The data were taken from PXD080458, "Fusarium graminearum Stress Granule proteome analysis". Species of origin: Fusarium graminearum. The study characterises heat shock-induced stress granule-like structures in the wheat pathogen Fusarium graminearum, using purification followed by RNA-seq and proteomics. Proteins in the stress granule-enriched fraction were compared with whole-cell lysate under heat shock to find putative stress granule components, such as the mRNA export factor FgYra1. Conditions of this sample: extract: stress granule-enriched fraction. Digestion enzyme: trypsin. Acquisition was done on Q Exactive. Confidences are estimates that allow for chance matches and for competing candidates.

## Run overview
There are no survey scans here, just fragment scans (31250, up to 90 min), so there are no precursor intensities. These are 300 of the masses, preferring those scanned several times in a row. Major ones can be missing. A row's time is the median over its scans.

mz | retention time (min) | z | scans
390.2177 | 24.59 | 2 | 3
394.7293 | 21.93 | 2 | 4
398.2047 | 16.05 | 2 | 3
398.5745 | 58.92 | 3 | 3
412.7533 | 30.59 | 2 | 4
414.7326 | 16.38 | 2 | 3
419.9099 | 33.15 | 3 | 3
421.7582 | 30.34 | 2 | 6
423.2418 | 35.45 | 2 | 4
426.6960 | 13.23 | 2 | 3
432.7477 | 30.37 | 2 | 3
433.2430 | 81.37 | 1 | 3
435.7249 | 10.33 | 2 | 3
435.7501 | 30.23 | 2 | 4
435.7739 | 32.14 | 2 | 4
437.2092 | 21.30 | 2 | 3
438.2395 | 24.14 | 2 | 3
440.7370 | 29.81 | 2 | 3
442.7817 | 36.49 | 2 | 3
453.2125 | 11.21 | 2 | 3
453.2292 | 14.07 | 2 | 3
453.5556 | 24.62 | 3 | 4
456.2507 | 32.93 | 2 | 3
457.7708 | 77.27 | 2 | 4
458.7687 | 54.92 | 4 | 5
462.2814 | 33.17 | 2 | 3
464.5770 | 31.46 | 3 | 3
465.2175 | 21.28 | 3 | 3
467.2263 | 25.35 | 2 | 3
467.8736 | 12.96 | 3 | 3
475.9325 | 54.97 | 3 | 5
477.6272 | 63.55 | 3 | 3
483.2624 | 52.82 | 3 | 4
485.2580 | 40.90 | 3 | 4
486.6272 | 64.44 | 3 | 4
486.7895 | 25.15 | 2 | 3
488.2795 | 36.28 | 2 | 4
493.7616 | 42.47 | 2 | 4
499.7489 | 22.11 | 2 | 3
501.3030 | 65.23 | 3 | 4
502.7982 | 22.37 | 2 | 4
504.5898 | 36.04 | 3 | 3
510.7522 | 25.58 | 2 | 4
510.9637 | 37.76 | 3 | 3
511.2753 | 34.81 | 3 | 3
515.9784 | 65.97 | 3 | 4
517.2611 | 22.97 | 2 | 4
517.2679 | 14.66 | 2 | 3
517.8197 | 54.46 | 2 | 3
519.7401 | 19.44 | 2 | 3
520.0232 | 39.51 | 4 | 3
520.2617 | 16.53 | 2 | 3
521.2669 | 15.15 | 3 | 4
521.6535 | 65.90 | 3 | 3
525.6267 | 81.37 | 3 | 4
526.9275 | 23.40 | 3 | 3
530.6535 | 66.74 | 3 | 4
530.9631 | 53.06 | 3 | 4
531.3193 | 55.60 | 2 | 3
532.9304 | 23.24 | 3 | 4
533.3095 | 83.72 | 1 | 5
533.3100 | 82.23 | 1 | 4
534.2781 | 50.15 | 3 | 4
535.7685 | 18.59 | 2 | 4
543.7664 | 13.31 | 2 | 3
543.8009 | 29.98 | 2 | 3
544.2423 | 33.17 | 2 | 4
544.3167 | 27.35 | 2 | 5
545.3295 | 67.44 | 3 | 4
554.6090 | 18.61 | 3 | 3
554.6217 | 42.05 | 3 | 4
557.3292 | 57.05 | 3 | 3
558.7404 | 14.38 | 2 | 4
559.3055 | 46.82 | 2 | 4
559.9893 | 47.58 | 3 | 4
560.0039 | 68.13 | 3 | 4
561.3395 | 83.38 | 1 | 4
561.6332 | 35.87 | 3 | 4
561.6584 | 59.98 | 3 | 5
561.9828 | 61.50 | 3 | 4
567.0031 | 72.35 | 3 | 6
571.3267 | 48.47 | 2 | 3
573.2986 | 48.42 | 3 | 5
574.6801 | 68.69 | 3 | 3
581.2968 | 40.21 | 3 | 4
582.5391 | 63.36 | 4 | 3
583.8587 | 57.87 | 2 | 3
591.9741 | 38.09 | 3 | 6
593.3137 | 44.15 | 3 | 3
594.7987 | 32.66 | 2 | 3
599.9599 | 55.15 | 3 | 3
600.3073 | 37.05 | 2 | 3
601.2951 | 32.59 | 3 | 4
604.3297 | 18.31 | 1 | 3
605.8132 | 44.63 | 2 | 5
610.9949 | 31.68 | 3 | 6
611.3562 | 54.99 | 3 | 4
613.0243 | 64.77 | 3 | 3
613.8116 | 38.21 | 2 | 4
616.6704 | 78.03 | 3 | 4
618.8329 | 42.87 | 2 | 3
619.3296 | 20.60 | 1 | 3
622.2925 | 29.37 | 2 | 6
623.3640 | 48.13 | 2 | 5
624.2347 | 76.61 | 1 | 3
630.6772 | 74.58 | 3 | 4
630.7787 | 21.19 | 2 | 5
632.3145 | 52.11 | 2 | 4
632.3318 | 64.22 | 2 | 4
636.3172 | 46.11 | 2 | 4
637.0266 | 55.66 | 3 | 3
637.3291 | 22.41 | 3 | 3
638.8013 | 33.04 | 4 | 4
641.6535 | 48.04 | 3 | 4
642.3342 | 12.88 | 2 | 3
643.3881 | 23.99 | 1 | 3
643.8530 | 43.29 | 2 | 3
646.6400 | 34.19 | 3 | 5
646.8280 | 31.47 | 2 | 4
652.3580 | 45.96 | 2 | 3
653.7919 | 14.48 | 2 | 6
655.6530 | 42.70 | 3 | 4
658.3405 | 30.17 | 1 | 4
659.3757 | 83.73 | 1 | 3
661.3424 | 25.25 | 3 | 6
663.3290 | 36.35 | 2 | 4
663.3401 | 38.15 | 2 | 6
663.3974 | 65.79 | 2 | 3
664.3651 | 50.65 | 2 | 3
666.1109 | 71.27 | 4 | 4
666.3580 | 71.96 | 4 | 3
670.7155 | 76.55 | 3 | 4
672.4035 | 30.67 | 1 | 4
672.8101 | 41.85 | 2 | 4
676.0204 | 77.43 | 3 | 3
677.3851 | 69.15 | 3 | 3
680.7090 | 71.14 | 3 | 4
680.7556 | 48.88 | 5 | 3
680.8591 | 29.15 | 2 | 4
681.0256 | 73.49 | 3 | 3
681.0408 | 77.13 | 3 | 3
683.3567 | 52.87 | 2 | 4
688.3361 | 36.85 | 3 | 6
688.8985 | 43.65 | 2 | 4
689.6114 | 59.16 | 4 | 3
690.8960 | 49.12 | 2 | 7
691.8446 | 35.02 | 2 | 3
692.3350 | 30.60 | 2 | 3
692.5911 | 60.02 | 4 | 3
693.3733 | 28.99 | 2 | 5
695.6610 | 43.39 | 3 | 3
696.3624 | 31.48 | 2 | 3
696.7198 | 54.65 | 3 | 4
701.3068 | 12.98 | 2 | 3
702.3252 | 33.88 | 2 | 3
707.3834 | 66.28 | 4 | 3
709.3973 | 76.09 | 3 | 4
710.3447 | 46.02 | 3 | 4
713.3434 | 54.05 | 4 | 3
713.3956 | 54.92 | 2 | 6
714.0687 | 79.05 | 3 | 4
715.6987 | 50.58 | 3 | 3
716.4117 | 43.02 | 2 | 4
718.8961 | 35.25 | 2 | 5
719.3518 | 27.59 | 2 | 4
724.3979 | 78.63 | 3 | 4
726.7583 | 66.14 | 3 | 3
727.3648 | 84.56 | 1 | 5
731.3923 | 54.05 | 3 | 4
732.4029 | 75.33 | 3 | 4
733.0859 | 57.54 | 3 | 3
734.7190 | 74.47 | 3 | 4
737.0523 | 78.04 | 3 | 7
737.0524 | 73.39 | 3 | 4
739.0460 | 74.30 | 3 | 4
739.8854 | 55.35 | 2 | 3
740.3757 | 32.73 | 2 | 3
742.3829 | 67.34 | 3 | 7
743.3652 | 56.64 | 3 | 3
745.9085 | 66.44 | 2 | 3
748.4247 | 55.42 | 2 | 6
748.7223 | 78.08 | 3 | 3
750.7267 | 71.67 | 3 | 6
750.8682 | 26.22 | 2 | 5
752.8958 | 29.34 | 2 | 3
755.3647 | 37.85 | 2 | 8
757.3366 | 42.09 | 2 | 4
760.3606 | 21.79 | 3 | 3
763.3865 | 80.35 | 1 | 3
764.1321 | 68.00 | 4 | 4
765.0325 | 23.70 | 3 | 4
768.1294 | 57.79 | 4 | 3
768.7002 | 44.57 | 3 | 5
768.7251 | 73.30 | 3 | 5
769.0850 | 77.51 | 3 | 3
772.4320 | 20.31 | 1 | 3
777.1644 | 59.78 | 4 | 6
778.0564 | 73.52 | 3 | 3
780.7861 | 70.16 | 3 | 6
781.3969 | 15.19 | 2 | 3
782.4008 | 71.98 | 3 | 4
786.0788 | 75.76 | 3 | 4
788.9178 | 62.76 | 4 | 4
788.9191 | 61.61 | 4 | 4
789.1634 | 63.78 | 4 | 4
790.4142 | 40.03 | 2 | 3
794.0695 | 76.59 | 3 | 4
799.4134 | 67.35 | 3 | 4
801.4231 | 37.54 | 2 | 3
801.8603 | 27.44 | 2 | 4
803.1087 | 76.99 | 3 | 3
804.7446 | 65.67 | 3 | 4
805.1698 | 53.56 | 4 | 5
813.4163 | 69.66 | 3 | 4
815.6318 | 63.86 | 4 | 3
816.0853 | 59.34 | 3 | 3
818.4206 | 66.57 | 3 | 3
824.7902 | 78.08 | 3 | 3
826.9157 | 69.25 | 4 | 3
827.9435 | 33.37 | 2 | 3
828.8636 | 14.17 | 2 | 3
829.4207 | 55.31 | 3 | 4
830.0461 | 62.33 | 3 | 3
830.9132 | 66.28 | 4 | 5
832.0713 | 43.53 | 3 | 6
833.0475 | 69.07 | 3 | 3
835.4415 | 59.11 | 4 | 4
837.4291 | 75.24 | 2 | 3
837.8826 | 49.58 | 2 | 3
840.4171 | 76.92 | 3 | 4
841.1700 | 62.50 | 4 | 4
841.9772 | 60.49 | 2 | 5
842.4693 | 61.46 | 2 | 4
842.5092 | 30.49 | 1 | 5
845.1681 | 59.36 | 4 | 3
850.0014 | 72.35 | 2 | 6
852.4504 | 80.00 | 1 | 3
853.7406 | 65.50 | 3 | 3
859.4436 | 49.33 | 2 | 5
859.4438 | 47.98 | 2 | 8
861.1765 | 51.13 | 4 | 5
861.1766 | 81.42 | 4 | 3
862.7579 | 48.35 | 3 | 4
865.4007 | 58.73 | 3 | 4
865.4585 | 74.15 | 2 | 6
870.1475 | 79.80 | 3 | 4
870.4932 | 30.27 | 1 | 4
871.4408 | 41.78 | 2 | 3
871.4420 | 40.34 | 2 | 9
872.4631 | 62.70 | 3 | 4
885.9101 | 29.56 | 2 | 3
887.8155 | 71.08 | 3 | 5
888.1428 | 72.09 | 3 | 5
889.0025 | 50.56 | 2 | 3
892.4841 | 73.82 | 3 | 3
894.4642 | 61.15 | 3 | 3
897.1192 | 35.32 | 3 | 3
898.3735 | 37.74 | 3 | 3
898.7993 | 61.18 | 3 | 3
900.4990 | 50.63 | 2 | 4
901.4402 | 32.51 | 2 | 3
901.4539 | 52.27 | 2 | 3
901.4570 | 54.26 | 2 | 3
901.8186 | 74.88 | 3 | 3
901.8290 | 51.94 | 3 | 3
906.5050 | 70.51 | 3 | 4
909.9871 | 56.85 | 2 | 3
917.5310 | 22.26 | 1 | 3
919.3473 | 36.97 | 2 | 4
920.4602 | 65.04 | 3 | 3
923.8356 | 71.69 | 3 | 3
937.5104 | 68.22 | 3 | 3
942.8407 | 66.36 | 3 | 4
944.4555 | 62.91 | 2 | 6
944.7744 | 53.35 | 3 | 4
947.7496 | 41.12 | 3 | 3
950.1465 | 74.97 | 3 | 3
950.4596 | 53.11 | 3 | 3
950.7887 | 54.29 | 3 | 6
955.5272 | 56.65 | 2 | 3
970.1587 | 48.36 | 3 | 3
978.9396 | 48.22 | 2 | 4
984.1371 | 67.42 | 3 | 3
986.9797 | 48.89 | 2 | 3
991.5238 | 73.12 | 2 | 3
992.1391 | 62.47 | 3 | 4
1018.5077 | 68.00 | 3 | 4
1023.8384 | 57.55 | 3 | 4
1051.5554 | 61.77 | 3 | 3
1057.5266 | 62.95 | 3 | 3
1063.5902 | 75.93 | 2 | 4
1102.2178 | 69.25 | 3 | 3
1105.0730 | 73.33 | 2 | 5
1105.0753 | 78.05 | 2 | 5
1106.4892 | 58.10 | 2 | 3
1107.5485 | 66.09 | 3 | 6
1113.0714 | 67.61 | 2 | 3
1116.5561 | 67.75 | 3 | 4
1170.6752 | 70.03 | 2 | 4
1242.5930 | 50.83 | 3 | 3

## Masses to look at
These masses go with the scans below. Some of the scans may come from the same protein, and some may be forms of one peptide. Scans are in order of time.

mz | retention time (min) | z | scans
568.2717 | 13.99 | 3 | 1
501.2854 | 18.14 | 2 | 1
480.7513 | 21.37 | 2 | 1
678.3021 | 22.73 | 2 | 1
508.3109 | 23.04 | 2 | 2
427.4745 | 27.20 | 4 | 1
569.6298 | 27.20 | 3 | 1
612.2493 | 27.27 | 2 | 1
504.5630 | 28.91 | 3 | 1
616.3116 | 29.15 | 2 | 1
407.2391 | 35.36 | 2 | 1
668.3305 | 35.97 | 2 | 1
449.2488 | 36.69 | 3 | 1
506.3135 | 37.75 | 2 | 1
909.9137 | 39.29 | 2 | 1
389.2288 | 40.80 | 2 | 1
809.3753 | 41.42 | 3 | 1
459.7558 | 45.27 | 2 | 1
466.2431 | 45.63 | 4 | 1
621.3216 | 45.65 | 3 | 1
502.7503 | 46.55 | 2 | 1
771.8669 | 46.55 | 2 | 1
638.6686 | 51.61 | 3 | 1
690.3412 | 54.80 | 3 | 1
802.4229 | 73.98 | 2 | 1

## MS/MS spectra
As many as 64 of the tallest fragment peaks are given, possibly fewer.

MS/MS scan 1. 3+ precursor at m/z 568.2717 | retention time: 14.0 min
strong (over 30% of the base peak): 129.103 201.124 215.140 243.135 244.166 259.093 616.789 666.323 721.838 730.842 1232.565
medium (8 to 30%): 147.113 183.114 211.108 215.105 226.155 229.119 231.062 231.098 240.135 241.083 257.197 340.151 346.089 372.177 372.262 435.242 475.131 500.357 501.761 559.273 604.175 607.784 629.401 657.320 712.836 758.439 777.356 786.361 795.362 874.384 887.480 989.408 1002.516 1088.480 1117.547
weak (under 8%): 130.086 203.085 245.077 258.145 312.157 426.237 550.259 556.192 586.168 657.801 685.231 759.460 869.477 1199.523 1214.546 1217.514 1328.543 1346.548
Match: IEEVDDDEEEKKPK
P(correct): 0.99
Could also be: nothing close
Fragment annotation: 147.113 [y(1)], 244.166 [y(2)], 372.262 [y(3)], 500.357 [y(4)], 629.401 [y(5)], 758.439 [y(6)], 887.480 [y(7)], 1002.516 [y(8)], 501.761 [y(8)++], 1117.547 [y(9)], 559.273 [y(9)++], 1232.565 [y(10)], 616.789 [y(10)++], 666.323 [y(11)++], 730.842 [y(12)++], 795.362 [y(13)++], 243.135 [b(2)], 372.177 [b(3)], 129.103 [y(1)-H2O], 130.086 [y(1)-NH3], 226.155 [y(2)-H2O], 869.477 [y(7)-H2O], 435.242 [y(7)-H2O++], 1214.546 [y(10)-H2O], 607.784 [y(10)-H2O++], 657.320 [y(11)-H2O++], 721.838 [y(12)-H2O++], 786.361 [y(13)-H2O++], 215.140 [a(2)], 201.124 [int(EV-CO)], 211.108 [int(EV-H2O)], 215.105 [int(VD)], 229.119 [int(EV)], 231.062 [int(DD)], 231.098 [int(EE-CO)], 240.135 [int(EK-H2O)], 241.083 [int(EE-H2O)], 245.077 [int(DE)], 257.197 [int(KK)], 258.145 [int(EK)], 259.093 [int(EE)], 346.089 [int(DDD)], 475.131 [int(DDDE)]

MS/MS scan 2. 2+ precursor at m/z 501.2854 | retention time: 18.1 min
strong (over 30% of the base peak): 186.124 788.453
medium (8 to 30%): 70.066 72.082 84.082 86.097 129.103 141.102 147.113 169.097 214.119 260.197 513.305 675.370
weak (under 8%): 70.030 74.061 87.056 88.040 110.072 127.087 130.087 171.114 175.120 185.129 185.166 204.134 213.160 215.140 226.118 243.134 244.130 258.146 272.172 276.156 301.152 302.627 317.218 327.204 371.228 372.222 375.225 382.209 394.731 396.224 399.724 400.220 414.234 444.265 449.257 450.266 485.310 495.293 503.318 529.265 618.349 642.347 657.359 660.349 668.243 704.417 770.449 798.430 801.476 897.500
Match: NVLGDKVEK
P(correct): 0.99
Could also be: nothing close
Fragment annotation: 147.113 [y(1)], 276.156 [y(2)], 375.225 [y(3)], 503.318 [y(4)], 618.349 [y(5)], 675.370 [y(6)], 788.453 [y(7)], 394.731 [y(7)++], 444.265 [y(8)++], 214.119 [b(2)], 327.204 [b(3)], 129.103 [y(1)-H2O], 130.087 [y(1)-NH3], 258.146 [y(2)-H2O], 485.310 [y(4)-H2O], 657.359 [y(6)-H2O], 770.449 [y(7)-H2O], 87.056 [a(1)], 186.124 [a(2)], 171.114 [int(LG)], 185.166 [int(VL-CO)], 213.160 [int(VL)], 244.130 [int(DK)], 301.152 [int(GDK)], 400.220 [int(GDKV)], 414.234 [int(LGDK)], 72.082 [imm V], 84.082 [imm K-NH3], 86.097 [imm L/I], 88.040 [imm D]

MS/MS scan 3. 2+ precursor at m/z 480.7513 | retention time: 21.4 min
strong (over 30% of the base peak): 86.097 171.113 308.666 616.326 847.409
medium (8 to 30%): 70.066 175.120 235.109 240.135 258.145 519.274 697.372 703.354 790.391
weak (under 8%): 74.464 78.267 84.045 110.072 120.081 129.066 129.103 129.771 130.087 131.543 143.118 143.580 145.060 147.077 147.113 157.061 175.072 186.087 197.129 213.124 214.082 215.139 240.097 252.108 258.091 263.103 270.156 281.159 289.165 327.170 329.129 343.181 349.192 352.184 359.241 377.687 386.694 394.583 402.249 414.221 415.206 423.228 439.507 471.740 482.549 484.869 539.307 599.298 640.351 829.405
Match: LGSSPC[+57.0215]AIR
P(correct): 0.99
Could also be: nothing close
Fragment annotation: 175.120 [y(1)], 359.241 [y(3)], 519.274 [y(4)], 616.326 [y(5)], 308.666 [y(5)++], 703.354 [y(6)], 352.184 [y(6)++], 790.391 [y(7)], 847.409 [y(8)], 171.113 [b(2)], 258.145 [b(3)], 599.298 [y(5)-NH3], 343.181 [y(6)-H2O++], 386.694 [y(7)-H2O++], 829.405 [y(8)-H2O], 415.206 [y(8)-H2O++], 240.135 [b(3)-H2O], 327.170 [b(4)-H2O], 143.118 [a(2)], 145.060 [int(GS)], 147.077 [int(SS-CO)], 157.061 [int(SS-H2O)], 175.072 [int(SS)], 258.091 [int(PC[+57.0215])], 329.129 [int(PC[+57.0215]A)], 70.066 [imm P], 86.097 [imm L/I]
Likely also present: DFGTHLNR/2 at m/z 480.24, with 263.103 [b(2)], 289.165 [y(2)], 402.249 [y(3)], 539.307 [y(4)], 640.351 [y(5)], 697.372 [y(6)]

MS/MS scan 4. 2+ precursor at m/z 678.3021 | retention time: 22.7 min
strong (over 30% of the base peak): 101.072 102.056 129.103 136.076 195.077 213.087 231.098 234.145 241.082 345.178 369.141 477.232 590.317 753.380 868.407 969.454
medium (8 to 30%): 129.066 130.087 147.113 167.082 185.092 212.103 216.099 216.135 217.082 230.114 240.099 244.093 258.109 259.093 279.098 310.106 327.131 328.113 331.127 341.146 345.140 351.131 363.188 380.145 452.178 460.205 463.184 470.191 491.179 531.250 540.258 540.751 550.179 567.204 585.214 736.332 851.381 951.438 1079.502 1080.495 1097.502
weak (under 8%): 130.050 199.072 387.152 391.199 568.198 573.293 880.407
Match: EEQTDYLNESK
P(correct): 0.99
Could also be: nothing close
Fragment annotation: 147.113 [y(1)], 234.145 [y(2)], 363.188 [y(3)], 477.232 [y(4)], 590.317 [y(5)], 753.380 [y(6)], 868.407 [y(7)], 969.454 [y(8)], 259.093 [b(2)], 387.152 [b(3)], 129.103 [y(1)-H2O], 130.087 [y(1)-NH3], 216.135 [y(2)-H2O], 345.178 [y(3)-H2O], 460.205 [y(4)-NH3], 573.293 [y(5)-NH3], 851.381 [y(7)-NH3], 951.438 [y(8)-H2O], 1079.502 [y(9)-H2O], 1080.495 [y(9)-NH3], 540.258 [y(9)-H2O++], 540.751 [y(9)-NH3++], 241.082 [b(2)-H2O], 369.141 [b(3)-H2O], 470.191 [b(4)-H2O], 585.214 [b(5)-H2O], 102.056 [a(1)], 231.098 [a(2)], 199.072 [int(TD-H2O)], 212.103 [int(QT-H2O)], 216.099 [int(NE-CO)], 217.082 [int(TD)], 230.114 [int(QT)], 240.099 [int(EQ-H2O)], 244.093 [int(NE)], 258.109 [int(EQ)], 279.098 [int(DY)], 327.131 [int(QTD-H2O)], 331.127 [int(NES)], 345.140 [int(QTD)], 380.145 [int(TDY)], 391.199 [int(YLN)], 101.072 [imm Q], 136.076 [imm Y]

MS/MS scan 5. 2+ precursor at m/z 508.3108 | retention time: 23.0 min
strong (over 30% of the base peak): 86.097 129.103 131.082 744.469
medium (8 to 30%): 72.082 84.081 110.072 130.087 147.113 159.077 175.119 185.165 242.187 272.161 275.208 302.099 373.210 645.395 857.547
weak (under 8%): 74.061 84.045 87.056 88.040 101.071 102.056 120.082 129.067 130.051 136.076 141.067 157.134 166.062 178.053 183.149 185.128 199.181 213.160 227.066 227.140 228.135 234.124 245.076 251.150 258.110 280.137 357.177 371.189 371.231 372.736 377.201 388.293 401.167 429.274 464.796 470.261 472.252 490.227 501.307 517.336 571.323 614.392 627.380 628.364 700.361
Match: SAIVQELKK
P(correct): 0.99
Could also be: nothing close
Fragment annotation: 147.113 [y(1)], 275.208 [y(2)], 388.293 [y(3)], 517.336 [y(4)], 645.395 [y(5)], 744.469 [y(6)], 372.736 [y(6)++], 857.547 [y(7)], 429.274 [y(7)++], 464.796 [y(8)++], 159.077 [b(2)], 272.161 [b(3)], 371.231 [b(4)], 129.103 [y(1)-H2O], 130.087 [y(1)-NH3], 627.380 [y(5)-H2O], 628.364 [y(5)-NH3], 141.067 [b(2)-H2O], 131.082 [a(2)], 157.134 [int(AI-CO)], 185.128 [int(AI)], 185.165 [int(IV-CO)], 213.160 [int(IV)], 228.135 [int(VQ)], 242.187 [int(LK)], 258.110 [int(QE)], 357.177 [int(VQE)], 470.261 [int(IVQE)], 72.082 [imm V], 84.045 [imm E-H2O], 84.081 [imm K-NH3], 86.097 [imm L/I], 101.071 [imm Q], 102.056 [imm E]

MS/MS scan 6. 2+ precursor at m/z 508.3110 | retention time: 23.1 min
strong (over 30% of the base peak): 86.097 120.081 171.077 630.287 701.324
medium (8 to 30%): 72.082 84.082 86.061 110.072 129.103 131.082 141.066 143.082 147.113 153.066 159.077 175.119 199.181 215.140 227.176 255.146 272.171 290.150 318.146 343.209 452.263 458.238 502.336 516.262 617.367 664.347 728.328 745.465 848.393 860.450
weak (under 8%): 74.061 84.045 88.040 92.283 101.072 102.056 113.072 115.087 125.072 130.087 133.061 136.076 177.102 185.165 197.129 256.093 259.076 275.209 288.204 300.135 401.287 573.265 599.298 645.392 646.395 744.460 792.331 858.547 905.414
Same precursor as scan 5 and at about the same time. The peaks in common include scan 5's b(2), y(1), y(2), y(5) and y(6).
Match: SAIVQELKK
P(correct): 0.98
Could also be: nothing close
Fragment annotation: 147.113 [y(1)], 275.209 [y(2)], 645.392 [y(5)], 744.460 [y(6)], 159.077 [b(2)], 129.103 [y(1)-H2O], 130.087 [y(1)-NH3], 141.066 [b(2)-H2O], 131.082 [a(2)], 72.082 [imm V], 84.045 [imm E-H2O], 84.082 [imm K-NH3], 86.097 [imm L/I], 101.072 [imm Q], 102.056 [imm E]

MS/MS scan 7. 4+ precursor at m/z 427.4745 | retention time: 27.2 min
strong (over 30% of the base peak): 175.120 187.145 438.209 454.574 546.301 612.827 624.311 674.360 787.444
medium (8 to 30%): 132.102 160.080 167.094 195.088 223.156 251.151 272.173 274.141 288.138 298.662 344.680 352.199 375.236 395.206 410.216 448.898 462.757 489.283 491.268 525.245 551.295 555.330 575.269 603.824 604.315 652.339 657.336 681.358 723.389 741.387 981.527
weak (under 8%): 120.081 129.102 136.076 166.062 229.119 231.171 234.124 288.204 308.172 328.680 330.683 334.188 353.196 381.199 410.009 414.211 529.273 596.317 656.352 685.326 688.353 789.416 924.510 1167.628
Match: MTLHGSVGHIQGNSLR
P(correct): 0.99
Could also be: nothing close
Fragment annotation: 175.120 [y(1)], 288.204 [y(2)], 375.236 [y(3)], 489.283 [y(4)], 546.301 [y(5)], 674.360 [y(6)], 787.444 [y(7)], 924.510 [y(8)], 462.757 [y(8)++], 981.527 [y(9)], 491.268 [y(9)++], 1167.628 [y(11)], 612.827 [y(12)++], 681.358 [y(13)++], 454.574 [y(13)+++], 529.273 [y(5)-NH3], 656.352 [y(6)-H2O], 657.336 [y(6)-NH3], 328.680 [y(6)-H2O++], 603.824 [y(12)-H2O++], 604.315 [y(12)-NH3++], 167.094 [int(HG-CO)], 195.088 [int(HG)], 223.156 [int(LH-CO)], 251.151 [int(LH)], 308.172 [int(LHG)], 334.188 [int(TLH-H2O)], 352.199 [int(TLH)], 395.206 [int(LHGS)]

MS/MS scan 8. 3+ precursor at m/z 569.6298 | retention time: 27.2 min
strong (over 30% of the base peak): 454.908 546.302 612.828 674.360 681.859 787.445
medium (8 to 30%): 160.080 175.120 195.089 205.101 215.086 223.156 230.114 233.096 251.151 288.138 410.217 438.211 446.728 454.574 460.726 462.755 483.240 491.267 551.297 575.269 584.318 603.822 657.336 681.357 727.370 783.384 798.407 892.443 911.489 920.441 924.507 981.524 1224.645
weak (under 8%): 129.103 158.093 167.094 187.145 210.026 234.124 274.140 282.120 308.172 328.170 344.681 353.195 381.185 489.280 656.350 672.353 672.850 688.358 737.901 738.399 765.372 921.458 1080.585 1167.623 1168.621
Same neutral mass as scan 7, at another charge and at about the same time. Recurring here: that scan's y(8), y(8)++, y(9), y(9)++, y(11), y(12)++, y(13)++ and y(13)+++.
Match: MTLHGSVGHIQGNSLR
P(correct): 0.99
Could also be: nothing close
Fragment annotation: 175.120 [y(1)], 489.280 [y(4)], 546.302 [y(5)], 674.360 [y(6)], 787.445 [y(7)], 924.507 [y(8)], 462.755 [y(8)++], 981.524 [y(9)], 491.267 [y(9)++], 1080.585 [y(10)], 1167.623 [y(11)], 584.318 [y(11)++], 1224.645 [y(12)], 612.828 [y(12)++], 681.357 [y(13)++], 454.574 [y(13)+++], 737.901 [y(14)++], 233.096 [b(2)], 483.240 [b(4)], 783.384 [b(8)], 920.441 [b(9)], 460.726 [b(9)++], 158.093 [y(1)-NH3], 656.350 [y(6)-H2O], 657.336 [y(6)-NH3], 603.822 [y(12)-H2O++], 672.353 [y(13)-H2O++], 672.850 [y(13)-NH3++], 215.086 [b(2)-H2O], 328.170 [b(3)-H2O], 765.372 [b(8)-H2O], 205.101 [a(2)], 892.443 [a(9)], 167.094 [int(HG-CO)], 195.089 [int(HG)], 223.156 [int(LH-CO)], 251.151 [int(LH)], 282.120 [int(HGS)], 308.172 [int(LHG)], 454.908 [y(13)+++ 13C], 681.859 [y(13)++ 13C], 738.399 [y(14)++ 13C], 1168.621 [y(11) 13C]

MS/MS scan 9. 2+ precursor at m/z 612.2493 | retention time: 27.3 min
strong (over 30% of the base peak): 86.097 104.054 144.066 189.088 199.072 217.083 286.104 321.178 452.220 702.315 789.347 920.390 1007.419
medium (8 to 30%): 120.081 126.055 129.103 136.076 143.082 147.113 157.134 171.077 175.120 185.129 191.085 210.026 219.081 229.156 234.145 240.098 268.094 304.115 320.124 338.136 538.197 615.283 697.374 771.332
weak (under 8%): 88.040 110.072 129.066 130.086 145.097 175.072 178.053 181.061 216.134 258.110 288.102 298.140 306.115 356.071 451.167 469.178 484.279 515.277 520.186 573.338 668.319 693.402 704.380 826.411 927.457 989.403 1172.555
Match: DTSMSSYMSSK
P(correct): 0.99
Could also be: nothing close
Fragment annotation: 147.113 [y(1)], 234.145 [y(2)], 321.178 [y(3)], 452.220 [y(4)], 615.283 [y(5)], 702.315 [y(6)], 789.347 [y(7)], 920.390 [y(8)], 1007.419 [y(9)], 217.083 [b(2)], 304.115 [b(3)], 129.103 [y(1)-H2O], 130.086 [y(1)-NH3], 216.134 [y(2)-H2O], 771.332 [y(7)-H2O], 989.403 [y(9)-H2O], 199.072 [b(2)-H2O], 286.104 [b(3)-H2O], 88.040 [a(1)], 189.088 [a(2)], 175.072 [int(SS)], 191.085 [int(SM-CO)], 219.081 [int(SM)], 288.102 [int(SMS-H2O)], 306.115 [int(SMS)], 320.124 [int(SSY-H2O)], 338.136 [int(SSY)], 469.178 [int(MSSY)], 104.054 [imm M], 136.076 [imm Y]

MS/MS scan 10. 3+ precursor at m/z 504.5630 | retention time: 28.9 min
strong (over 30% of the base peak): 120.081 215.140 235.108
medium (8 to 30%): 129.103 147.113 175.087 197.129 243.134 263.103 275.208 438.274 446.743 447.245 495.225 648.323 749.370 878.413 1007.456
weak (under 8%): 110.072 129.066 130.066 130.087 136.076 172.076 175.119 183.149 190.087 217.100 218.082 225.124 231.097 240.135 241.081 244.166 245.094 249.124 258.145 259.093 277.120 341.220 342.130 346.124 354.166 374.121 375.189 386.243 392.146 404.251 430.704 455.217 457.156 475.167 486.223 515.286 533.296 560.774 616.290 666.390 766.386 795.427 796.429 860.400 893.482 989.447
Match: DFELEETDEEKK
P(correct): 0.99
Could also be: nothing close
Fragment annotation: 147.113 [y(1)], 275.208 [y(2)], 404.251 [y(3)], 533.296 [y(4)], 648.323 [y(5)], 749.370 [y(6)], 375.189 [y(6)++], 878.413 [y(7)], 1007.456 [y(8)], 560.774 [y(9)++], 263.103 [b(2)], 392.146 [b(3)], 129.103 [y(1)-H2O], 130.087 [y(1)-NH3], 386.243 [y(3)-H2O], 515.286 [y(4)-H2O], 258.145 [y(4)-H2O++], 860.400 [y(7)-H2O], 430.704 [y(7)-H2O++], 989.447 [y(8)-H2O], 495.225 [y(8)-H2O++], 616.290 [y(10)-H2O++], 245.094 [b(2)-H2O], 235.108 [a(2)], 215.140 [int(EL-CO)], 225.124 [int(EL-H2O)], 231.097 [int(ET)], 241.081 [int(EE-H2O)], 243.134 [int(EL)], 249.124 [int(FE-CO)], 259.093 [int(EE)], 277.120 [int(FE)], 346.124 [int(ETD)], 374.121 [int(DEE)], 475.167 [int(EETD)], 120.081 [imm F]

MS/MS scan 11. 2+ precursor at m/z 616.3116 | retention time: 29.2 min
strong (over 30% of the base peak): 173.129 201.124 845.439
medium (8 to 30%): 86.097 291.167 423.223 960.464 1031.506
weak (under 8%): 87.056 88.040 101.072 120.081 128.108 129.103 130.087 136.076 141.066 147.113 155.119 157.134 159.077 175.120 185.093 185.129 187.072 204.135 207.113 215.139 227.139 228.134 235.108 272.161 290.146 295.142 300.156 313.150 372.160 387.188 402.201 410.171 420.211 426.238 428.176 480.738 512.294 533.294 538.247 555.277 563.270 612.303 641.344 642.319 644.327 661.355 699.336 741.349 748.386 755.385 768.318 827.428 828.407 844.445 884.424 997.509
Match: SLADPSQLESGK
P(correct): 0.99
Could also be: nothing close
Fragment annotation: 147.113 [y(1)], 204.135 [y(2)], 291.167 [y(3)], 420.211 [y(4)], 533.294 [y(5)], 661.355 [y(6)], 748.386 [y(7)], 845.439 [y(8)], 423.223 [y(8)++], 960.464 [y(9)], 480.738 [y(9)++], 1031.506 [y(10)], 201.124 [b(2)], 272.161 [b(3)], 387.188 [b(4)], 699.336 [b(7)], 129.103 [y(1)-H2O], 130.087 [y(1)-NH3], 402.201 [y(4)-H2O], 644.327 [y(6)-NH3], 827.428 [y(8)-H2O], 828.407 [y(8)-NH3], 173.129 [a(2)], 157.134 [int(LA-CO)], 159.077 [int(AD-CO)], 185.093 [int(PS)], 185.129 [int(LA)], 187.072 [int(AD)], 295.142 [int(PSQ-H2O)], 300.156 [int(LAD)], 313.150 [int(PSQ)], 426.238 [int(PSQL)], 428.176 [int(DPSQ)], 555.277 [int(PSQLE)], 86.097 [imm L/I], 88.040 [imm D], 101.072 [imm Q]

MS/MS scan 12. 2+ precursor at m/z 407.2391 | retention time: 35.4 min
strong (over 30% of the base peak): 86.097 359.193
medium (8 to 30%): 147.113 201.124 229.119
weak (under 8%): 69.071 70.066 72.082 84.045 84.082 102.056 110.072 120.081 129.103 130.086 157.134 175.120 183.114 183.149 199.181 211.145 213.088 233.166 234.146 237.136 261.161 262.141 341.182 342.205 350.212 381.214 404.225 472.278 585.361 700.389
Match: IDIIPDK
P(correct): 0.99
Could also be: nothing close
Fragment annotation: 147.113 [y(1)], 262.141 [y(2)], 359.193 [y(3)], 472.278 [y(4)], 585.361 [y(5)], 700.389 [y(6)], 229.119 [b(2)], 342.205 [b(3)], 129.103 [y(1)-H2O], 130.086 [y(1)-NH3], 341.182 [y(3)-H2O], 201.124 [a(2)], 183.149 [int(IP-CO)], 211.145 [int(IP)], 213.088 [int(PD)], 70.066 [imm P], 84.082 [imm K-NH3], 86.097 [imm L/I]

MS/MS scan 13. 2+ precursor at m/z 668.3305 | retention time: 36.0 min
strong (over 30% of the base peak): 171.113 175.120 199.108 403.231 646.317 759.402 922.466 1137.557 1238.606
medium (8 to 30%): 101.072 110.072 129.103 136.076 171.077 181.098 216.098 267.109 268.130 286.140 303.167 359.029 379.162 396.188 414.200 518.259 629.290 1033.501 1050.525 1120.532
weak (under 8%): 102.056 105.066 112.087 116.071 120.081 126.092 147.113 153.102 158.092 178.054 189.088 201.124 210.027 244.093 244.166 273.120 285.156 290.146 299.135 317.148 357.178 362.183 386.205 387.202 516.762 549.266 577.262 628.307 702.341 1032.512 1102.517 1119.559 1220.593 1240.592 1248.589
Match: PTSQYLQDLDR
P(correct): 0.99
Could also be: nothing close
Fragment annotation: 175.120 [y(1)], 290.146 [y(2)], 403.231 [y(3)], 518.259 [y(4)], 646.317 [y(5)], 759.402 [y(6)], 922.466 [y(7)], 1050.525 [y(8)], 1137.557 [y(9)], 1238.606 [y(10)], 199.108 [b(2)], 286.140 [b(3)], 414.200 [b(4)], 577.262 [b(5)], 158.092 [y(1)-NH3], 273.120 [y(2)-NH3], 386.205 [y(3)-NH3], 628.307 [y(5)-H2O], 629.290 [y(5)-NH3], 1032.512 [y(8)-H2O], 1033.501 [y(8)-NH3], 516.762 [y(8)-H2O++], 1120.532 [y(9)-NH3], 1220.593 [y(10)-H2O], 181.098 [b(2)-H2O], 268.130 [b(3)-H2O], 396.188 [b(4)-H2O], 171.113 [a(2)], 549.266 [a(5)], 171.077 [int(TS-H2O)], 189.088 [int(TS)], 216.098 [int(SQ)], 244.093 [int(QD)], 299.135 [int(TSQ-H2O)], 317.148 [int(TSQ)], 357.178 [int(LQD)], 379.162 [int(SQY)], 101.072 [imm Q], 112.087 [imm R-NH3], 136.076 [imm Y]

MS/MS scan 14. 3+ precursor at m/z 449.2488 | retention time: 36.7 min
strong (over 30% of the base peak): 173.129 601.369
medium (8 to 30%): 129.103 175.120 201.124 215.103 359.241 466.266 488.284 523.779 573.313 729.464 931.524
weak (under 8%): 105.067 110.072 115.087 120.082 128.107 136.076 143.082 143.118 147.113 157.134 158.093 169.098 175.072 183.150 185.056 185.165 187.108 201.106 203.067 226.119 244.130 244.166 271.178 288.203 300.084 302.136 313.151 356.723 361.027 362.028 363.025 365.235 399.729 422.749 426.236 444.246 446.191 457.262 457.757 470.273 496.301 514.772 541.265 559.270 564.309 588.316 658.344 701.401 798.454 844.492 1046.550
Match: SIVDSDKLEALR
P(correct): 0.99
Could also be: nothing close
Fragment annotation: 175.120 [y(1)], 288.203 [y(2)], 359.241 [y(3)], 488.284 [y(4)], 601.369 [y(5)], 729.464 [y(6)], 365.235 [y(6)++], 844.492 [y(7)], 422.749 [y(7)++], 931.524 [y(8)], 466.266 [y(8)++], 1046.550 [y(9)], 523.779 [y(9)++], 573.313 [y(10)++], 201.124 [b(2)], 158.093 [y(1)-NH3], 271.178 [y(2)-NH3], 470.273 [y(4)-H2O], 356.723 [y(6)-NH3++], 457.262 [y(8)-H2O++], 514.772 [y(9)-H2O++], 564.309 [y(10)-H2O++], 173.129 [a(2)], 175.072 [int(DS-CO)], 185.056 [int(DS-H2O)], 187.108 [int(VD-CO)], 203.067 [int(DS)], 215.103 [int(VD)], 244.130 [int(DK)], 302.136 [int(VDS)], 444.246 [int(SDKL)], 446.191 [int(DSDK)]

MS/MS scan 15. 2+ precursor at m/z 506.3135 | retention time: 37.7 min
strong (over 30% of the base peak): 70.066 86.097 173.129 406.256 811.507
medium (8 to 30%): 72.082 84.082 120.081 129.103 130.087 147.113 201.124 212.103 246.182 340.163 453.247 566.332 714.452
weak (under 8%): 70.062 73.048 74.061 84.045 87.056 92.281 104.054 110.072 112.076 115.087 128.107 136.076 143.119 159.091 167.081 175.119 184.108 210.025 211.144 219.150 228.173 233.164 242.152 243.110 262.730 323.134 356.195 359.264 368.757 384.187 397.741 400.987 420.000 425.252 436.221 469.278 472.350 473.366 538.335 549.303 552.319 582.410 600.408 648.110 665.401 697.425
Match: SLPNQLIVK
P(correct): 0.99
Could also be: nothing close
Fragment annotation: 147.113 [y(1)], 246.182 [y(2)], 359.264 [y(3)], 472.350 [y(4)], 600.408 [y(5)], 714.452 [y(6)], 811.507 [y(7)], 406.256 [y(7)++], 201.124 [b(2)], 129.103 [y(1)-H2O], 130.087 [y(1)-NH3], 228.173 [y(2)-H2O], 697.425 [y(6)-NH3], 397.741 [y(7)-NH3++], 173.129 [a(2)], 184.108 [int(PN-CO)], 211.144 [int(LP)], 212.103 [int(PN)], 242.152 [int(QL)], 243.110 [int(NQ)], 340.163 [int(PNQ)], 356.195 [int(NQL)], 453.247 [int(LPNQ)], 469.278 [int(NQLI)], 566.332 [int(PNQLI)], 665.401 [int(PNQLIV)], 70.066 [imm P], 72.082 [imm V], 84.045 [imm Q-NH3], 84.082 [imm K-NH3], 86.097 [imm L/I], 87.056 [imm N]

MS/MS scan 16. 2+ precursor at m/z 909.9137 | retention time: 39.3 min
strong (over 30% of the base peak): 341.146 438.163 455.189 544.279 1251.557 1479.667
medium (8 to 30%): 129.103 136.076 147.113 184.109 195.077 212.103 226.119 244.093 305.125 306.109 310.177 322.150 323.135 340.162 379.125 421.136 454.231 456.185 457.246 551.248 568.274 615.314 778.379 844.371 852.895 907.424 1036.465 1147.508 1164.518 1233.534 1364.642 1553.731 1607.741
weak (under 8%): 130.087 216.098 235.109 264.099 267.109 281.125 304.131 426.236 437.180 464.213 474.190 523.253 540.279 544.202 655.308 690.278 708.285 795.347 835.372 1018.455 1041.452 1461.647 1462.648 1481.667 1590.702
Match: NPQDISQEEYASFYK
P(correct): 0.99
Could also be: nothing close
Fragment annotation: 147.113 [y(1)], 310.177 [y(2)], 457.246 [y(3)], 544.279 [y(4)], 615.314 [y(5)], 778.379 [y(6)], 907.424 [y(7)], 1036.465 [y(8)], 1164.518 [y(9)], 1251.557 [y(10)], 1364.642 [y(11)], 1479.667 [y(12)], 1607.741 [y(13)], 852.895 [y(14)++], 212.103 [b(2)], 340.162 [b(3)], 455.189 [b(4)], 568.274 [b(5)], 655.308 [b(6)], 1041.452 [b(9)], 129.103 [y(1)-H2O], 130.087 [y(1)-NH3], 1018.455 [y(8)-H2O], 1147.508 [y(9)-NH3], 1461.647 [y(12)-H2O], 1462.648 [y(12)-NH3], 1590.702 [y(13)-NH3], 195.077 [b(2)-NH3], 322.150 [b(3)-H2O], 323.135 [b(3)-NH3], 437.180 [b(4)-H2O], 438.163 [b(4)-NH3], 551.248 [b(5)-NH3], 184.109 [a(2)], 540.279 [a(5)], 216.098 [int(SQ)], 226.119 [int(PQ)], 235.109 [int(YA)], 244.093 [int(QD)], 341.146 [int(PQD)], 454.231 [int(PQDI)], 136.076 [imm Y]

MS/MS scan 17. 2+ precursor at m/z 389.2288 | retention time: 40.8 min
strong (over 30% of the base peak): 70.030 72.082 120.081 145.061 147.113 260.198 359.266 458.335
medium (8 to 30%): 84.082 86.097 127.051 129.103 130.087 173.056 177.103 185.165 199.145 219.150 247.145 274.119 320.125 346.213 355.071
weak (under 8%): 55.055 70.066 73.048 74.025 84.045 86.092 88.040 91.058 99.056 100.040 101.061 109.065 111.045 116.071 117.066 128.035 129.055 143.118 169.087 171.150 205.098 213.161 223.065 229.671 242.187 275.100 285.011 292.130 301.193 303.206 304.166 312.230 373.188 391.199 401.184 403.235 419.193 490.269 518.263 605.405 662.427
Match: DGFVVIK
P(correct): 0.99
Could also be: nothing close
Fragment annotation: 147.113 [y(1)], 260.198 [y(2)], 359.266 [y(3)], 458.335 [y(4)], 229.671 [y(4)++], 605.405 [y(5)], 303.206 [y(5)++], 662.427 [y(6)], 173.056 [b(2)], 320.125 [b(3)], 419.193 [b(4)], 518.263 [b(5)], 129.103 [y(1)-H2O], 130.087 [y(1)-NH3], 242.187 [y(2)-H2O], 401.184 [b(4)-H2O], 88.040 [a(1)], 145.061 [a(2)], 292.130 [a(3)], 391.199 [a(4)], 490.269 [a(5)], 171.150 [int(VV-CO)], 177.103 [int(GF-CO)], 185.165 [int(VI-CO)], 199.145 [int(VV)], 205.098 [int(GF)], 213.161 [int(VI)], 219.150 [int(FV-CO)], 247.145 [int(FV)], 304.166 [int(GFV)], 312.230 [int(VVI)], 346.213 [int(FVV)], 403.235 [int(GFVV)], 72.082 [imm V], 84.082 [imm K-NH3], 86.097 [imm L/I], 120.081 [imm F]

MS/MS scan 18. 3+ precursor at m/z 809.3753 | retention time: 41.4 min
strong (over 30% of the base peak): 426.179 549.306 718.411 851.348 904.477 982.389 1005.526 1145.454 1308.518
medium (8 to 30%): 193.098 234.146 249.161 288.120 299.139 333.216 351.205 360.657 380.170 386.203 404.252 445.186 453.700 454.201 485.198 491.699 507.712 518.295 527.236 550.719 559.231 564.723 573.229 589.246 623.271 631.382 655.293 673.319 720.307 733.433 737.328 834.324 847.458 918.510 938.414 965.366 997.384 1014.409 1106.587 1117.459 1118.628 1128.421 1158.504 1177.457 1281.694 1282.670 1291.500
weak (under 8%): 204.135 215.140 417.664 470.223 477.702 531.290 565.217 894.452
Match: MPEHQNNMYYITGESINAVSK
P(correct): 0.99
Could also be: nothing close
Fragment annotation: 234.146 [y(2)], 333.216 [y(3)], 404.252 [y(4)], 518.295 [y(5)], 631.382 [y(6)], 718.411 [y(7)], 847.458 [y(8)], 904.477 [y(9)], 1005.526 [y(10)], 851.348 [b(7)], 426.179 [b(7)++], 982.389 [b(8)], 491.699 [b(8)++], 1145.454 [b(9)], 573.229 [b(9)++], 1308.518 [b(10)], 834.324 [b(7)-NH3], 417.664 [b(7)-NH3++], 965.366 [b(8)-NH3], 1128.421 [b(9)-NH3], 564.723 [b(9)-NH3++], 1291.500 [b(10)-NH3], 1117.459 [a(9)], 215.140 [int(IT)], 288.120 [int(TGE)], 386.203 [int(SINA)], 720.307 [int(PEHQNN)]
Likely also present: NQHFPQEGYGYSTGQAIPTFGK/3 at m/z 809.72, with 204.135 [y(2)], 351.205 [y(3)], 380.170 [b(3)], 527.236 [b(4)], 549.306 [y(5)], 918.510 [y(9)], 938.414 [b(8)], 1106.587 [y(11)], 1158.504 [b(10)]

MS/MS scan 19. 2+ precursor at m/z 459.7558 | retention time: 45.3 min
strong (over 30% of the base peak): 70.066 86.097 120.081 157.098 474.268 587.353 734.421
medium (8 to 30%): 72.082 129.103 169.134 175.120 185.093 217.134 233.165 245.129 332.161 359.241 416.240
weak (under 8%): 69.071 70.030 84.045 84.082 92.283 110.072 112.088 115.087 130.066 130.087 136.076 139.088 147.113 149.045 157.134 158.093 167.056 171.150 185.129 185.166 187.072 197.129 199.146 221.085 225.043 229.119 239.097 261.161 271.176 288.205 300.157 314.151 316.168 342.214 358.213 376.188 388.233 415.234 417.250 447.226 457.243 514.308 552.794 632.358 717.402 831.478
Match: SPFLDALR
P(correct): 0.99
Could also be: nothing close
Fragment annotation: 175.120 [y(1)], 288.205 [y(2)], 359.241 [y(3)], 474.268 [y(4)], 587.353 [y(5)], 734.421 [y(6)], 831.478 [y(7)], 416.240 [y(7)++], 185.093 [b(2)], 332.161 [b(3)], 158.093 [y(1)-NH3], 271.176 [y(2)-NH3], 342.214 [y(3)-NH3], 457.243 [y(4)-NH3], 717.402 [y(6)-NH3], 314.151 [b(3)-H2O], 157.098 [a(2)], 157.134 [int(AL-CO)], 185.129 [int(AL)], 187.072 [int(DA)], 217.134 [int(PF-CO)], 229.119 [int(LD)], 233.165 [int(FL-CO)], 245.129 [int(PF)], 261.161 [int(FL)], 300.157 [int(LDA)], 358.213 [int(PFL)], 376.188 [int(FLD)], 447.226 [int(FLDA)], 70.066 [imm P], 86.097 [imm L/I], 112.088 [imm R-NH3], 120.081 [imm F]

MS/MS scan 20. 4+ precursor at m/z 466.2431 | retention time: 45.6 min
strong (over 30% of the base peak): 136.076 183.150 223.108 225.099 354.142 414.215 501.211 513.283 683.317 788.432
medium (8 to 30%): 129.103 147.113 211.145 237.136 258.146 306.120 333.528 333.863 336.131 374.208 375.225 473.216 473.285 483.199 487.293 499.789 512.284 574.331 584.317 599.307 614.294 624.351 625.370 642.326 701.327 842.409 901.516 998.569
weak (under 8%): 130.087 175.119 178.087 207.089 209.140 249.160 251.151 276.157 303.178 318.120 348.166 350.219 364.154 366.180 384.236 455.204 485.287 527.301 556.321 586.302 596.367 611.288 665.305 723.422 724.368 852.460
Match: HSEFISYPIYLHVEK
P(correct): 0.99
Could also be: nothing close
Fragment annotation: 147.113 [y(1)], 276.157 [y(2)], 375.225 [y(3)], 512.284 [y(4)], 625.370 [y(5)], 788.432 [y(6)], 901.516 [y(7)], 998.569 [y(8)], 499.789 [y(8)++], 333.528 [y(8)+++], 225.099 [b(2)], 354.142 [b(3)], 501.211 [b(4)], 614.294 [b(5)], 701.327 [b(6)], 129.103 [y(1)-H2O], 130.087 [y(1)-NH3], 258.146 [y(2)-H2O], 207.089 [b(2)-H2O], 336.131 [b(3)-H2O], 483.199 [b(4)-H2O], 683.317 [b(6)-H2O], 473.216 [a(4)], 586.302 [a(5)], 183.150 [int(PI-CO)], 209.140 [int(HV-CO)], 211.145 [int(PI)], 237.136 [int(HV)], 251.151 [int(LH)], 348.166 [int(HVE-H2O)], 350.219 [int(LHV)], 364.154 [int(SEF)], 366.180 [int(HVE)], 374.208 [int(YPI)], 414.215 [int(YLH)], 487.293 [int(PIYL)], 513.283 [int(YLHV)], 527.301 [int(IYLH)], 624.351 [int(PIYLH)], 723.422 [int(PIYLHV)], 136.076 [imm Y], 333.863 [y(8)+++ 13C]

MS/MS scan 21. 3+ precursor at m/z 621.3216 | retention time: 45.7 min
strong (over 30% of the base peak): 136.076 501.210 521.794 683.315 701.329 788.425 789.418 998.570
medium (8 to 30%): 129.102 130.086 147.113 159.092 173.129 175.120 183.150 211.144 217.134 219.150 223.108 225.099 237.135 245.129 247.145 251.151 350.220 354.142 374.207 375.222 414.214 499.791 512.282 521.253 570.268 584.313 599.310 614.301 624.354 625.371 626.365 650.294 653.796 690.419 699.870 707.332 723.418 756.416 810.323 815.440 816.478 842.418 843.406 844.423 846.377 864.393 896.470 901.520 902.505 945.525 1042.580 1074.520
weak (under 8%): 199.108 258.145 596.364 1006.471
The same neutral mass as scan 20, in a different charge state and at about the same time. Recurring here: that scan's y(1), y(3), y(4), y(5), y(6), y(7), y(8) and y(8)++.
Match: HSEFISYPIYLHVEK
P(correct): 0.99
Could also be: nothing close
Fragment annotation: 147.113 [y(1)], 375.222 [y(3)], 512.282 [y(4)], 625.371 [y(5)], 788.425 [y(6)], 901.520 [y(7)], 998.570 [y(8)], 499.791 [y(8)++], 225.099 [b(2)], 354.142 [b(3)], 501.210 [b(4)], 614.301 [b(5)], 701.329 [b(6)], 864.393 [b(7)], 1074.520 [b(9)], 129.102 [y(1)-H2O], 130.086 [y(1)-NH3], 258.145 [y(2)-H2O], 683.315 [b(6)-H2O], 846.377 [b(7)-H2O], 183.150 [int(PI-CO)], 211.144 [int(PI)], 237.135 [int(HV)], 251.151 [int(LH)], 350.220 [int(LHV)], 374.207 [int(YPI)], 414.214 [int(YLH)], 624.354 [int(PIYLH)], 723.418 [int(PIYLHV)], 136.076 [imm Y]

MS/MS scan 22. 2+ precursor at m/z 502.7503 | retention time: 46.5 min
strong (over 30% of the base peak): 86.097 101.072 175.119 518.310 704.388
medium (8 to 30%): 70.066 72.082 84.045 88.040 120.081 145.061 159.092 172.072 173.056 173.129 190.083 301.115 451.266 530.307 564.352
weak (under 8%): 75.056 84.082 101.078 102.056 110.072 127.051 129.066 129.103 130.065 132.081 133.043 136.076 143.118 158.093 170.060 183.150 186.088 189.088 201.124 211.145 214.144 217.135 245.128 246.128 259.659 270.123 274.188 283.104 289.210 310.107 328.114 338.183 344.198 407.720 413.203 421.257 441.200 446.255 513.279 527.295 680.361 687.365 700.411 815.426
Match: DGQWPFVR
P(correct): 0.99
Could also be: nothing close
Fragment annotation: 175.119 [y(1)], 274.188 [y(2)], 421.257 [y(3)], 518.310 [y(4)], 259.659 [y(4)++], 704.388 [y(5)], 173.056 [b(2)], 301.115 [b(3)], 158.093 [y(1)-NH3], 687.365 [y(5)-NH3], 815.426 [y(6)-NH3], 283.104 [b(3)-H2O], 88.040 [a(1)], 145.061 [a(2)], 186.088 [int(GQ)], 217.135 [int(PF-CO)], 245.128 [int(PF)], 344.198 [int(PFV)], 70.066 [imm P], 72.082 [imm V], 84.045 [imm Q-NH3], 101.072 [imm Q], 120.081 [imm F], 159.092 [imm W]

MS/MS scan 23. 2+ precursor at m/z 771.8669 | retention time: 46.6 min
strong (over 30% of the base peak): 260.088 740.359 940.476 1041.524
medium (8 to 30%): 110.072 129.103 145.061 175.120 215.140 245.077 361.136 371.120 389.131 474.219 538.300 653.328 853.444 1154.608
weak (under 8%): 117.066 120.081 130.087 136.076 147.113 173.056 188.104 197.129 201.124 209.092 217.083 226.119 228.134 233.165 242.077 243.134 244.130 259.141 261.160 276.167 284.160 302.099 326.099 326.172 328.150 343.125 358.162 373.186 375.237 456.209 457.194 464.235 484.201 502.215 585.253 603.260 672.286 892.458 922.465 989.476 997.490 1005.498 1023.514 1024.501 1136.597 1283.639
Match: SGDELTSLSDYVTR
P(correct): 0.99
Could also be: nothing close
Fragment annotation: 175.120 [y(1)], 276.167 [y(2)], 375.237 [y(3)], 538.300 [y(4)], 653.328 [y(5)], 740.359 [y(6)], 853.444 [y(7)], 940.476 [y(8)], 1041.524 [y(9)], 1154.608 [y(10)], 145.061 [b(2)], 260.088 [b(3)], 389.131 [b(4)], 502.215 [b(5)], 603.260 [b(6)], 259.141 [y(2)-NH3], 922.465 [y(8)-H2O], 1023.514 [y(9)-H2O], 1024.501 [y(9)-NH3], 1136.597 [y(10)-H2O], 242.077 [b(3)-H2O], 371.120 [b(4)-H2O], 484.201 [b(5)-H2O], 585.253 [b(6)-H2O], 672.286 [b(7)-H2O], 117.066 [a(2)], 361.136 [a(4)], 474.219 [a(5)], 173.056 [int(GD)], 197.129 [int(LT-H2O)], 201.124 [int(SL)], 215.140 [int(LT)], 217.083 [int(DE-CO)], 243.134 [int(EL)], 245.077 [int(DE)], 302.099 [int(GDE)], 358.162 [int(DEL)], 136.076 [imm Y]

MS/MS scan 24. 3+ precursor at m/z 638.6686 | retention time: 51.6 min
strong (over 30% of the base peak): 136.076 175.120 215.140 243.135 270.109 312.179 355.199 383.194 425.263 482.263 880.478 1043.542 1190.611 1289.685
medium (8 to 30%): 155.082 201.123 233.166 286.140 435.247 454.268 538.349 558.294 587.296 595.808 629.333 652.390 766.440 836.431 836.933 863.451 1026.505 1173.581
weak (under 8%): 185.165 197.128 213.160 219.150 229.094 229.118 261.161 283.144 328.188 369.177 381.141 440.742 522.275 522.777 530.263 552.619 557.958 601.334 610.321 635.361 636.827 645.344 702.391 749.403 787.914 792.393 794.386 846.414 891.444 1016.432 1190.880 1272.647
Match: LEPGDIVFYNNNILHR
P(correct): 0.99
Could also be: nothing close
Fragment annotation: 175.120 [y(1)], 312.179 [y(2)], 425.263 [y(3)], 538.349 [y(4)], 652.390 [y(5)], 766.440 [y(6)], 880.478 [y(7)], 440.742 [y(7)++], 1043.542 [y(8)], 522.275 [y(8)++], 1190.611 [y(9)], 595.808 [y(9)++], 1289.685 [y(10)], 645.344 [y(10)++], 787.914 [y(13)++], 836.431 [y(14)++], 557.958 [y(14)+++], 243.135 [b(2)], 261.161 [y(4)-NH3++], 635.361 [y(5)-NH3], 749.403 [y(6)-NH3], 863.451 [y(7)-NH3], 1173.581 [y(9)-NH3], 587.296 [y(9)-NH3++], 1272.647 [y(10)-NH3], 636.827 [y(10)-NH3++], 215.140 [a(2)], 155.082 [int(PG)], 185.165 [int(IV-CO)], 201.123 [int(DI-CO)], 213.160 [int(IV)], 229.094 [int(NN)], 229.118 [int(DI)], 270.109 [int(PGD)], 286.140 [int(GDI)], 328.188 [int(DIV)], 383.194 [int(PGDI)], 482.263 [int(PGDIV)], 629.333 [int(PGDIVF)], 136.076 [imm Y], 522.777 [y(8)++ 13C], 558.294 [y(14)+++ 13C], 836.933 [y(14)++ 13C]

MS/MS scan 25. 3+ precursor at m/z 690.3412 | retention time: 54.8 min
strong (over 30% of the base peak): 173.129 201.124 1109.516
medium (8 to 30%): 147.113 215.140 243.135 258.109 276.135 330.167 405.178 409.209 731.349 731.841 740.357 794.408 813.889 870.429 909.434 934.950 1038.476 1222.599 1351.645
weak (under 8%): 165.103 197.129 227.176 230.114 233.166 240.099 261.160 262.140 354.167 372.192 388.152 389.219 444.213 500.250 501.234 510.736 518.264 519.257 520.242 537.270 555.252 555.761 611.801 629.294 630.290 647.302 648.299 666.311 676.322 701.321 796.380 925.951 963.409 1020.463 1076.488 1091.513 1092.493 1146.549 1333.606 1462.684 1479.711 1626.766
Match: SLELFQEIAEDKEQFDK
P(correct): 0.99
Could also be: nothing close
Fragment annotation: 147.113 [y(1)], 262.140 [y(2)], 409.209 [y(3)], 537.270 [y(4)], 666.311 [y(5)], 794.408 [y(6)], 909.434 [y(7)], 1038.476 [y(8)], 1109.516 [y(9)], 1222.599 [y(10)], 611.801 [y(10)++], 1351.645 [y(11)], 676.322 [y(11)++], 1479.711 [y(12)], 740.357 [y(12)++], 1626.766 [y(13)], 813.889 [y(13)++], 870.429 [y(14)++], 934.950 [y(15)++], 201.124 [b(2)], 330.167 [b(3)], 519.257 [y(4)-H2O], 520.242 [y(4)-NH3], 648.299 [y(5)-H2O], 1020.463 [y(8)-H2O], 510.736 [y(8)-H2O++], 1091.513 [y(9)-H2O], 1092.493 [y(9)-NH3], 1462.684 [y(12)-NH3], 731.349 [y(12)-H2O++], 731.841 [y(12)-NH3++], 925.951 [y(15)-H2O++], 173.129 [a(2)], 215.140 [int(LE-CO)], 230.114 [int(QE-CO)], 233.166 [int(LF-CO)], 240.099 [int(QE-H2O)], 243.135 [int(LE)], 258.109 [int(QE)], 261.160 [int(LF)], 276.135 [int(FQ)], 389.219 [int(LFQ)], 405.178 [int(FQE)], 444.213 [int(AEDK)], 501.234 [int(DKEQ)], 518.264 [int(ELFQ)]

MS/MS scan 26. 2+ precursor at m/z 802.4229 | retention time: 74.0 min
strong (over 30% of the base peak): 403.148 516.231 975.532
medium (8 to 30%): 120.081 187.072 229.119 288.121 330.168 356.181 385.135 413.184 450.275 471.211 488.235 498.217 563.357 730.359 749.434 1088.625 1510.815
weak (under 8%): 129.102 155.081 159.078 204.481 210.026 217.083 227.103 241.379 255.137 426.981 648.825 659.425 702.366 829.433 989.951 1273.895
Match: DATDLIPEWLGFVK
P(correct): 0.99
Could also be: nothing close
Fragment annotation: 450.275 [y(4)], 563.357 [y(5)], 749.434 [y(6)], 975.532 [y(8)], 1088.625 [y(9)], 187.072 [b(2)], 288.121 [b(3)], 403.148 [b(4)], 516.231 [b(5)], 129.102 [y(1)-H2O], 385.135 [b(4)-H2O], 498.217 [b(5)-H2O], 159.078 [a(2)], 488.235 [a(5)], 217.083 [int(TD)], 227.103 [int(PE)], 229.119 [int(DL)], 330.168 [int(TDL)], 413.184 [int(PEW)], 730.359 [int(PEWLGF)], 120.081 [imm F]

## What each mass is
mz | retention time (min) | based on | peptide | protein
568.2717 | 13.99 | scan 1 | IEEVDDDEEEKKPK | Histidine kinase/HSP90-like ATPase domain-containing protein (A0A2H3H888)
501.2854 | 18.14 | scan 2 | NVLGDKVEK | Histidine kinase/HSP90-like ATPase domain-containing protein (A0A2H3H888)
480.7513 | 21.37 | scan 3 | LGSSPC[+57.0215]AIR | Histidine kinase/HSP90-like ATPase domain-containing protein (A0A2H3H888)
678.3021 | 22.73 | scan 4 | EEQTDYLNESK | Histidine kinase/HSP90-like ATPase domain-containing protein (A0A2H3H888)
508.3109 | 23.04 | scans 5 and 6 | SAIVQELKK | Histidine kinase/HSP90-like ATPase domain-containing protein (A0A2H3H888)
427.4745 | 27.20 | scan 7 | MTLHGSVGHIQGNSLR | Phytanoyl-CoA dioxygenase (A0A4E9D573)
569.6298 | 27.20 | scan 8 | MTLHGSVGHIQGNSLR | Phytanoyl-CoA dioxygenase (A0A4E9D573)
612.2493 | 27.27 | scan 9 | DTSMSSYMSSK | Histidine kinase/HSP90-like ATPase domain-containing protein (A0A2H3H888)
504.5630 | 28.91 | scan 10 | DFELEETDEEKK | Histidine kinase/HSP90-like ATPase domain-containing protein (A0A2H3H888)
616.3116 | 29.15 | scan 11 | SLADPSQLESGK | Histidine kinase/HSP90-like ATPase domain-containing protein (A0A2H3H888)
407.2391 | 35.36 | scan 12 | IDIIPDK | Histidine kinase/HSP90-like ATPase domain-containing protein (A0A2H3H888)
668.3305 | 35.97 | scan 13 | PTSQYLQDLDR | Phytanoyl-CoA dioxygenase (A0A4E9D573)
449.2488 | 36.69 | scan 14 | SIVDSDKLEALR | Phytanoyl-CoA dioxygenase (A0A4E9D573)
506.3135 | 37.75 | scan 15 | SLPNQLIVK | Phytanoyl-CoA dioxygenase (A0A4E9D573)
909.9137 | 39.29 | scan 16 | NPQDISQEEYASFYK | Histidine kinase/HSP90-like ATPase domain-containing protein (A0A2H3H888)
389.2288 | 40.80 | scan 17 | DGFVVIK | Phytanoyl-CoA dioxygenase (A0A4E9D573)
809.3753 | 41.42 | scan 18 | MPEHQNNMYYITGESINAVSK | Histidine kinase/HSP90-like ATPase domain-containing protein (A0A2H3H888)
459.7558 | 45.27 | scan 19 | SPFLDALR | Histidine kinase/HSP90-like ATPase domain-containing protein (A0A2H3H888)
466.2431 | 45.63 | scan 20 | HSEFISYPIYLHVEK | Histidine kinase/HSP90-like ATPase domain-containing protein (A0A2H3H888)
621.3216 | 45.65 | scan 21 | HSEFISYPIYLHVEK | Histidine kinase/HSP90-like ATPase domain-containing protein (A0A2H3H888)
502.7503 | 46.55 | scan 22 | DGQWPFVR | Phytanoyl-CoA dioxygenase (A0A4E9D573)
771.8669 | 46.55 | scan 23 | SGDELTSLSDYVTR | Histidine kinase/HSP90-like ATPase domain-containing protein (A0A2H3H888)
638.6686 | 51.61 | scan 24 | LEPGDIVFYNNNILHR | Phytanoyl-CoA dioxygenase (A0A4E9D573)
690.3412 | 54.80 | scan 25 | SLELFQEIAEDKEQFDK | Histidine kinase/HSP90-like ATPase domain-containing protein (A0A2H3H888)
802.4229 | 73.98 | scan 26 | DATDLIPEWLGFVK | Histidine kinase/HSP90-like ATPase domain-containing protein (A0A2H3H888)

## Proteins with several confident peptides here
- Scans 1, 2, 3, 4, 5, 6, 9, 10, 11, 12, 16, 18, 19, 20, 21, 23, 25 and 26: 16 peptides of Histidine kinase/HSP90-like ATPase domain-containing protein (FUG_LOCUS511860, A0A2H3H888, Gibberella zeae). These scans cover residues 48-59, 63-69, 178-188, 196-210, 235-248, 272-286, 345-358, 392-408, 442-484, 519-530, 548-556, 563-571, 592-602 and 611-619 of its 700 residues.
- Scans 7, 8, 13, 14, 15, 17, 22 and 24: 7 peptides of Phytanoyl-CoA dioxygenase (FUG_LOCUS716, A0A4E9D573, Gibberella zeae). These scans cover residues 2-31, 43-50, 190-214 and 224-239 of its 370 residues.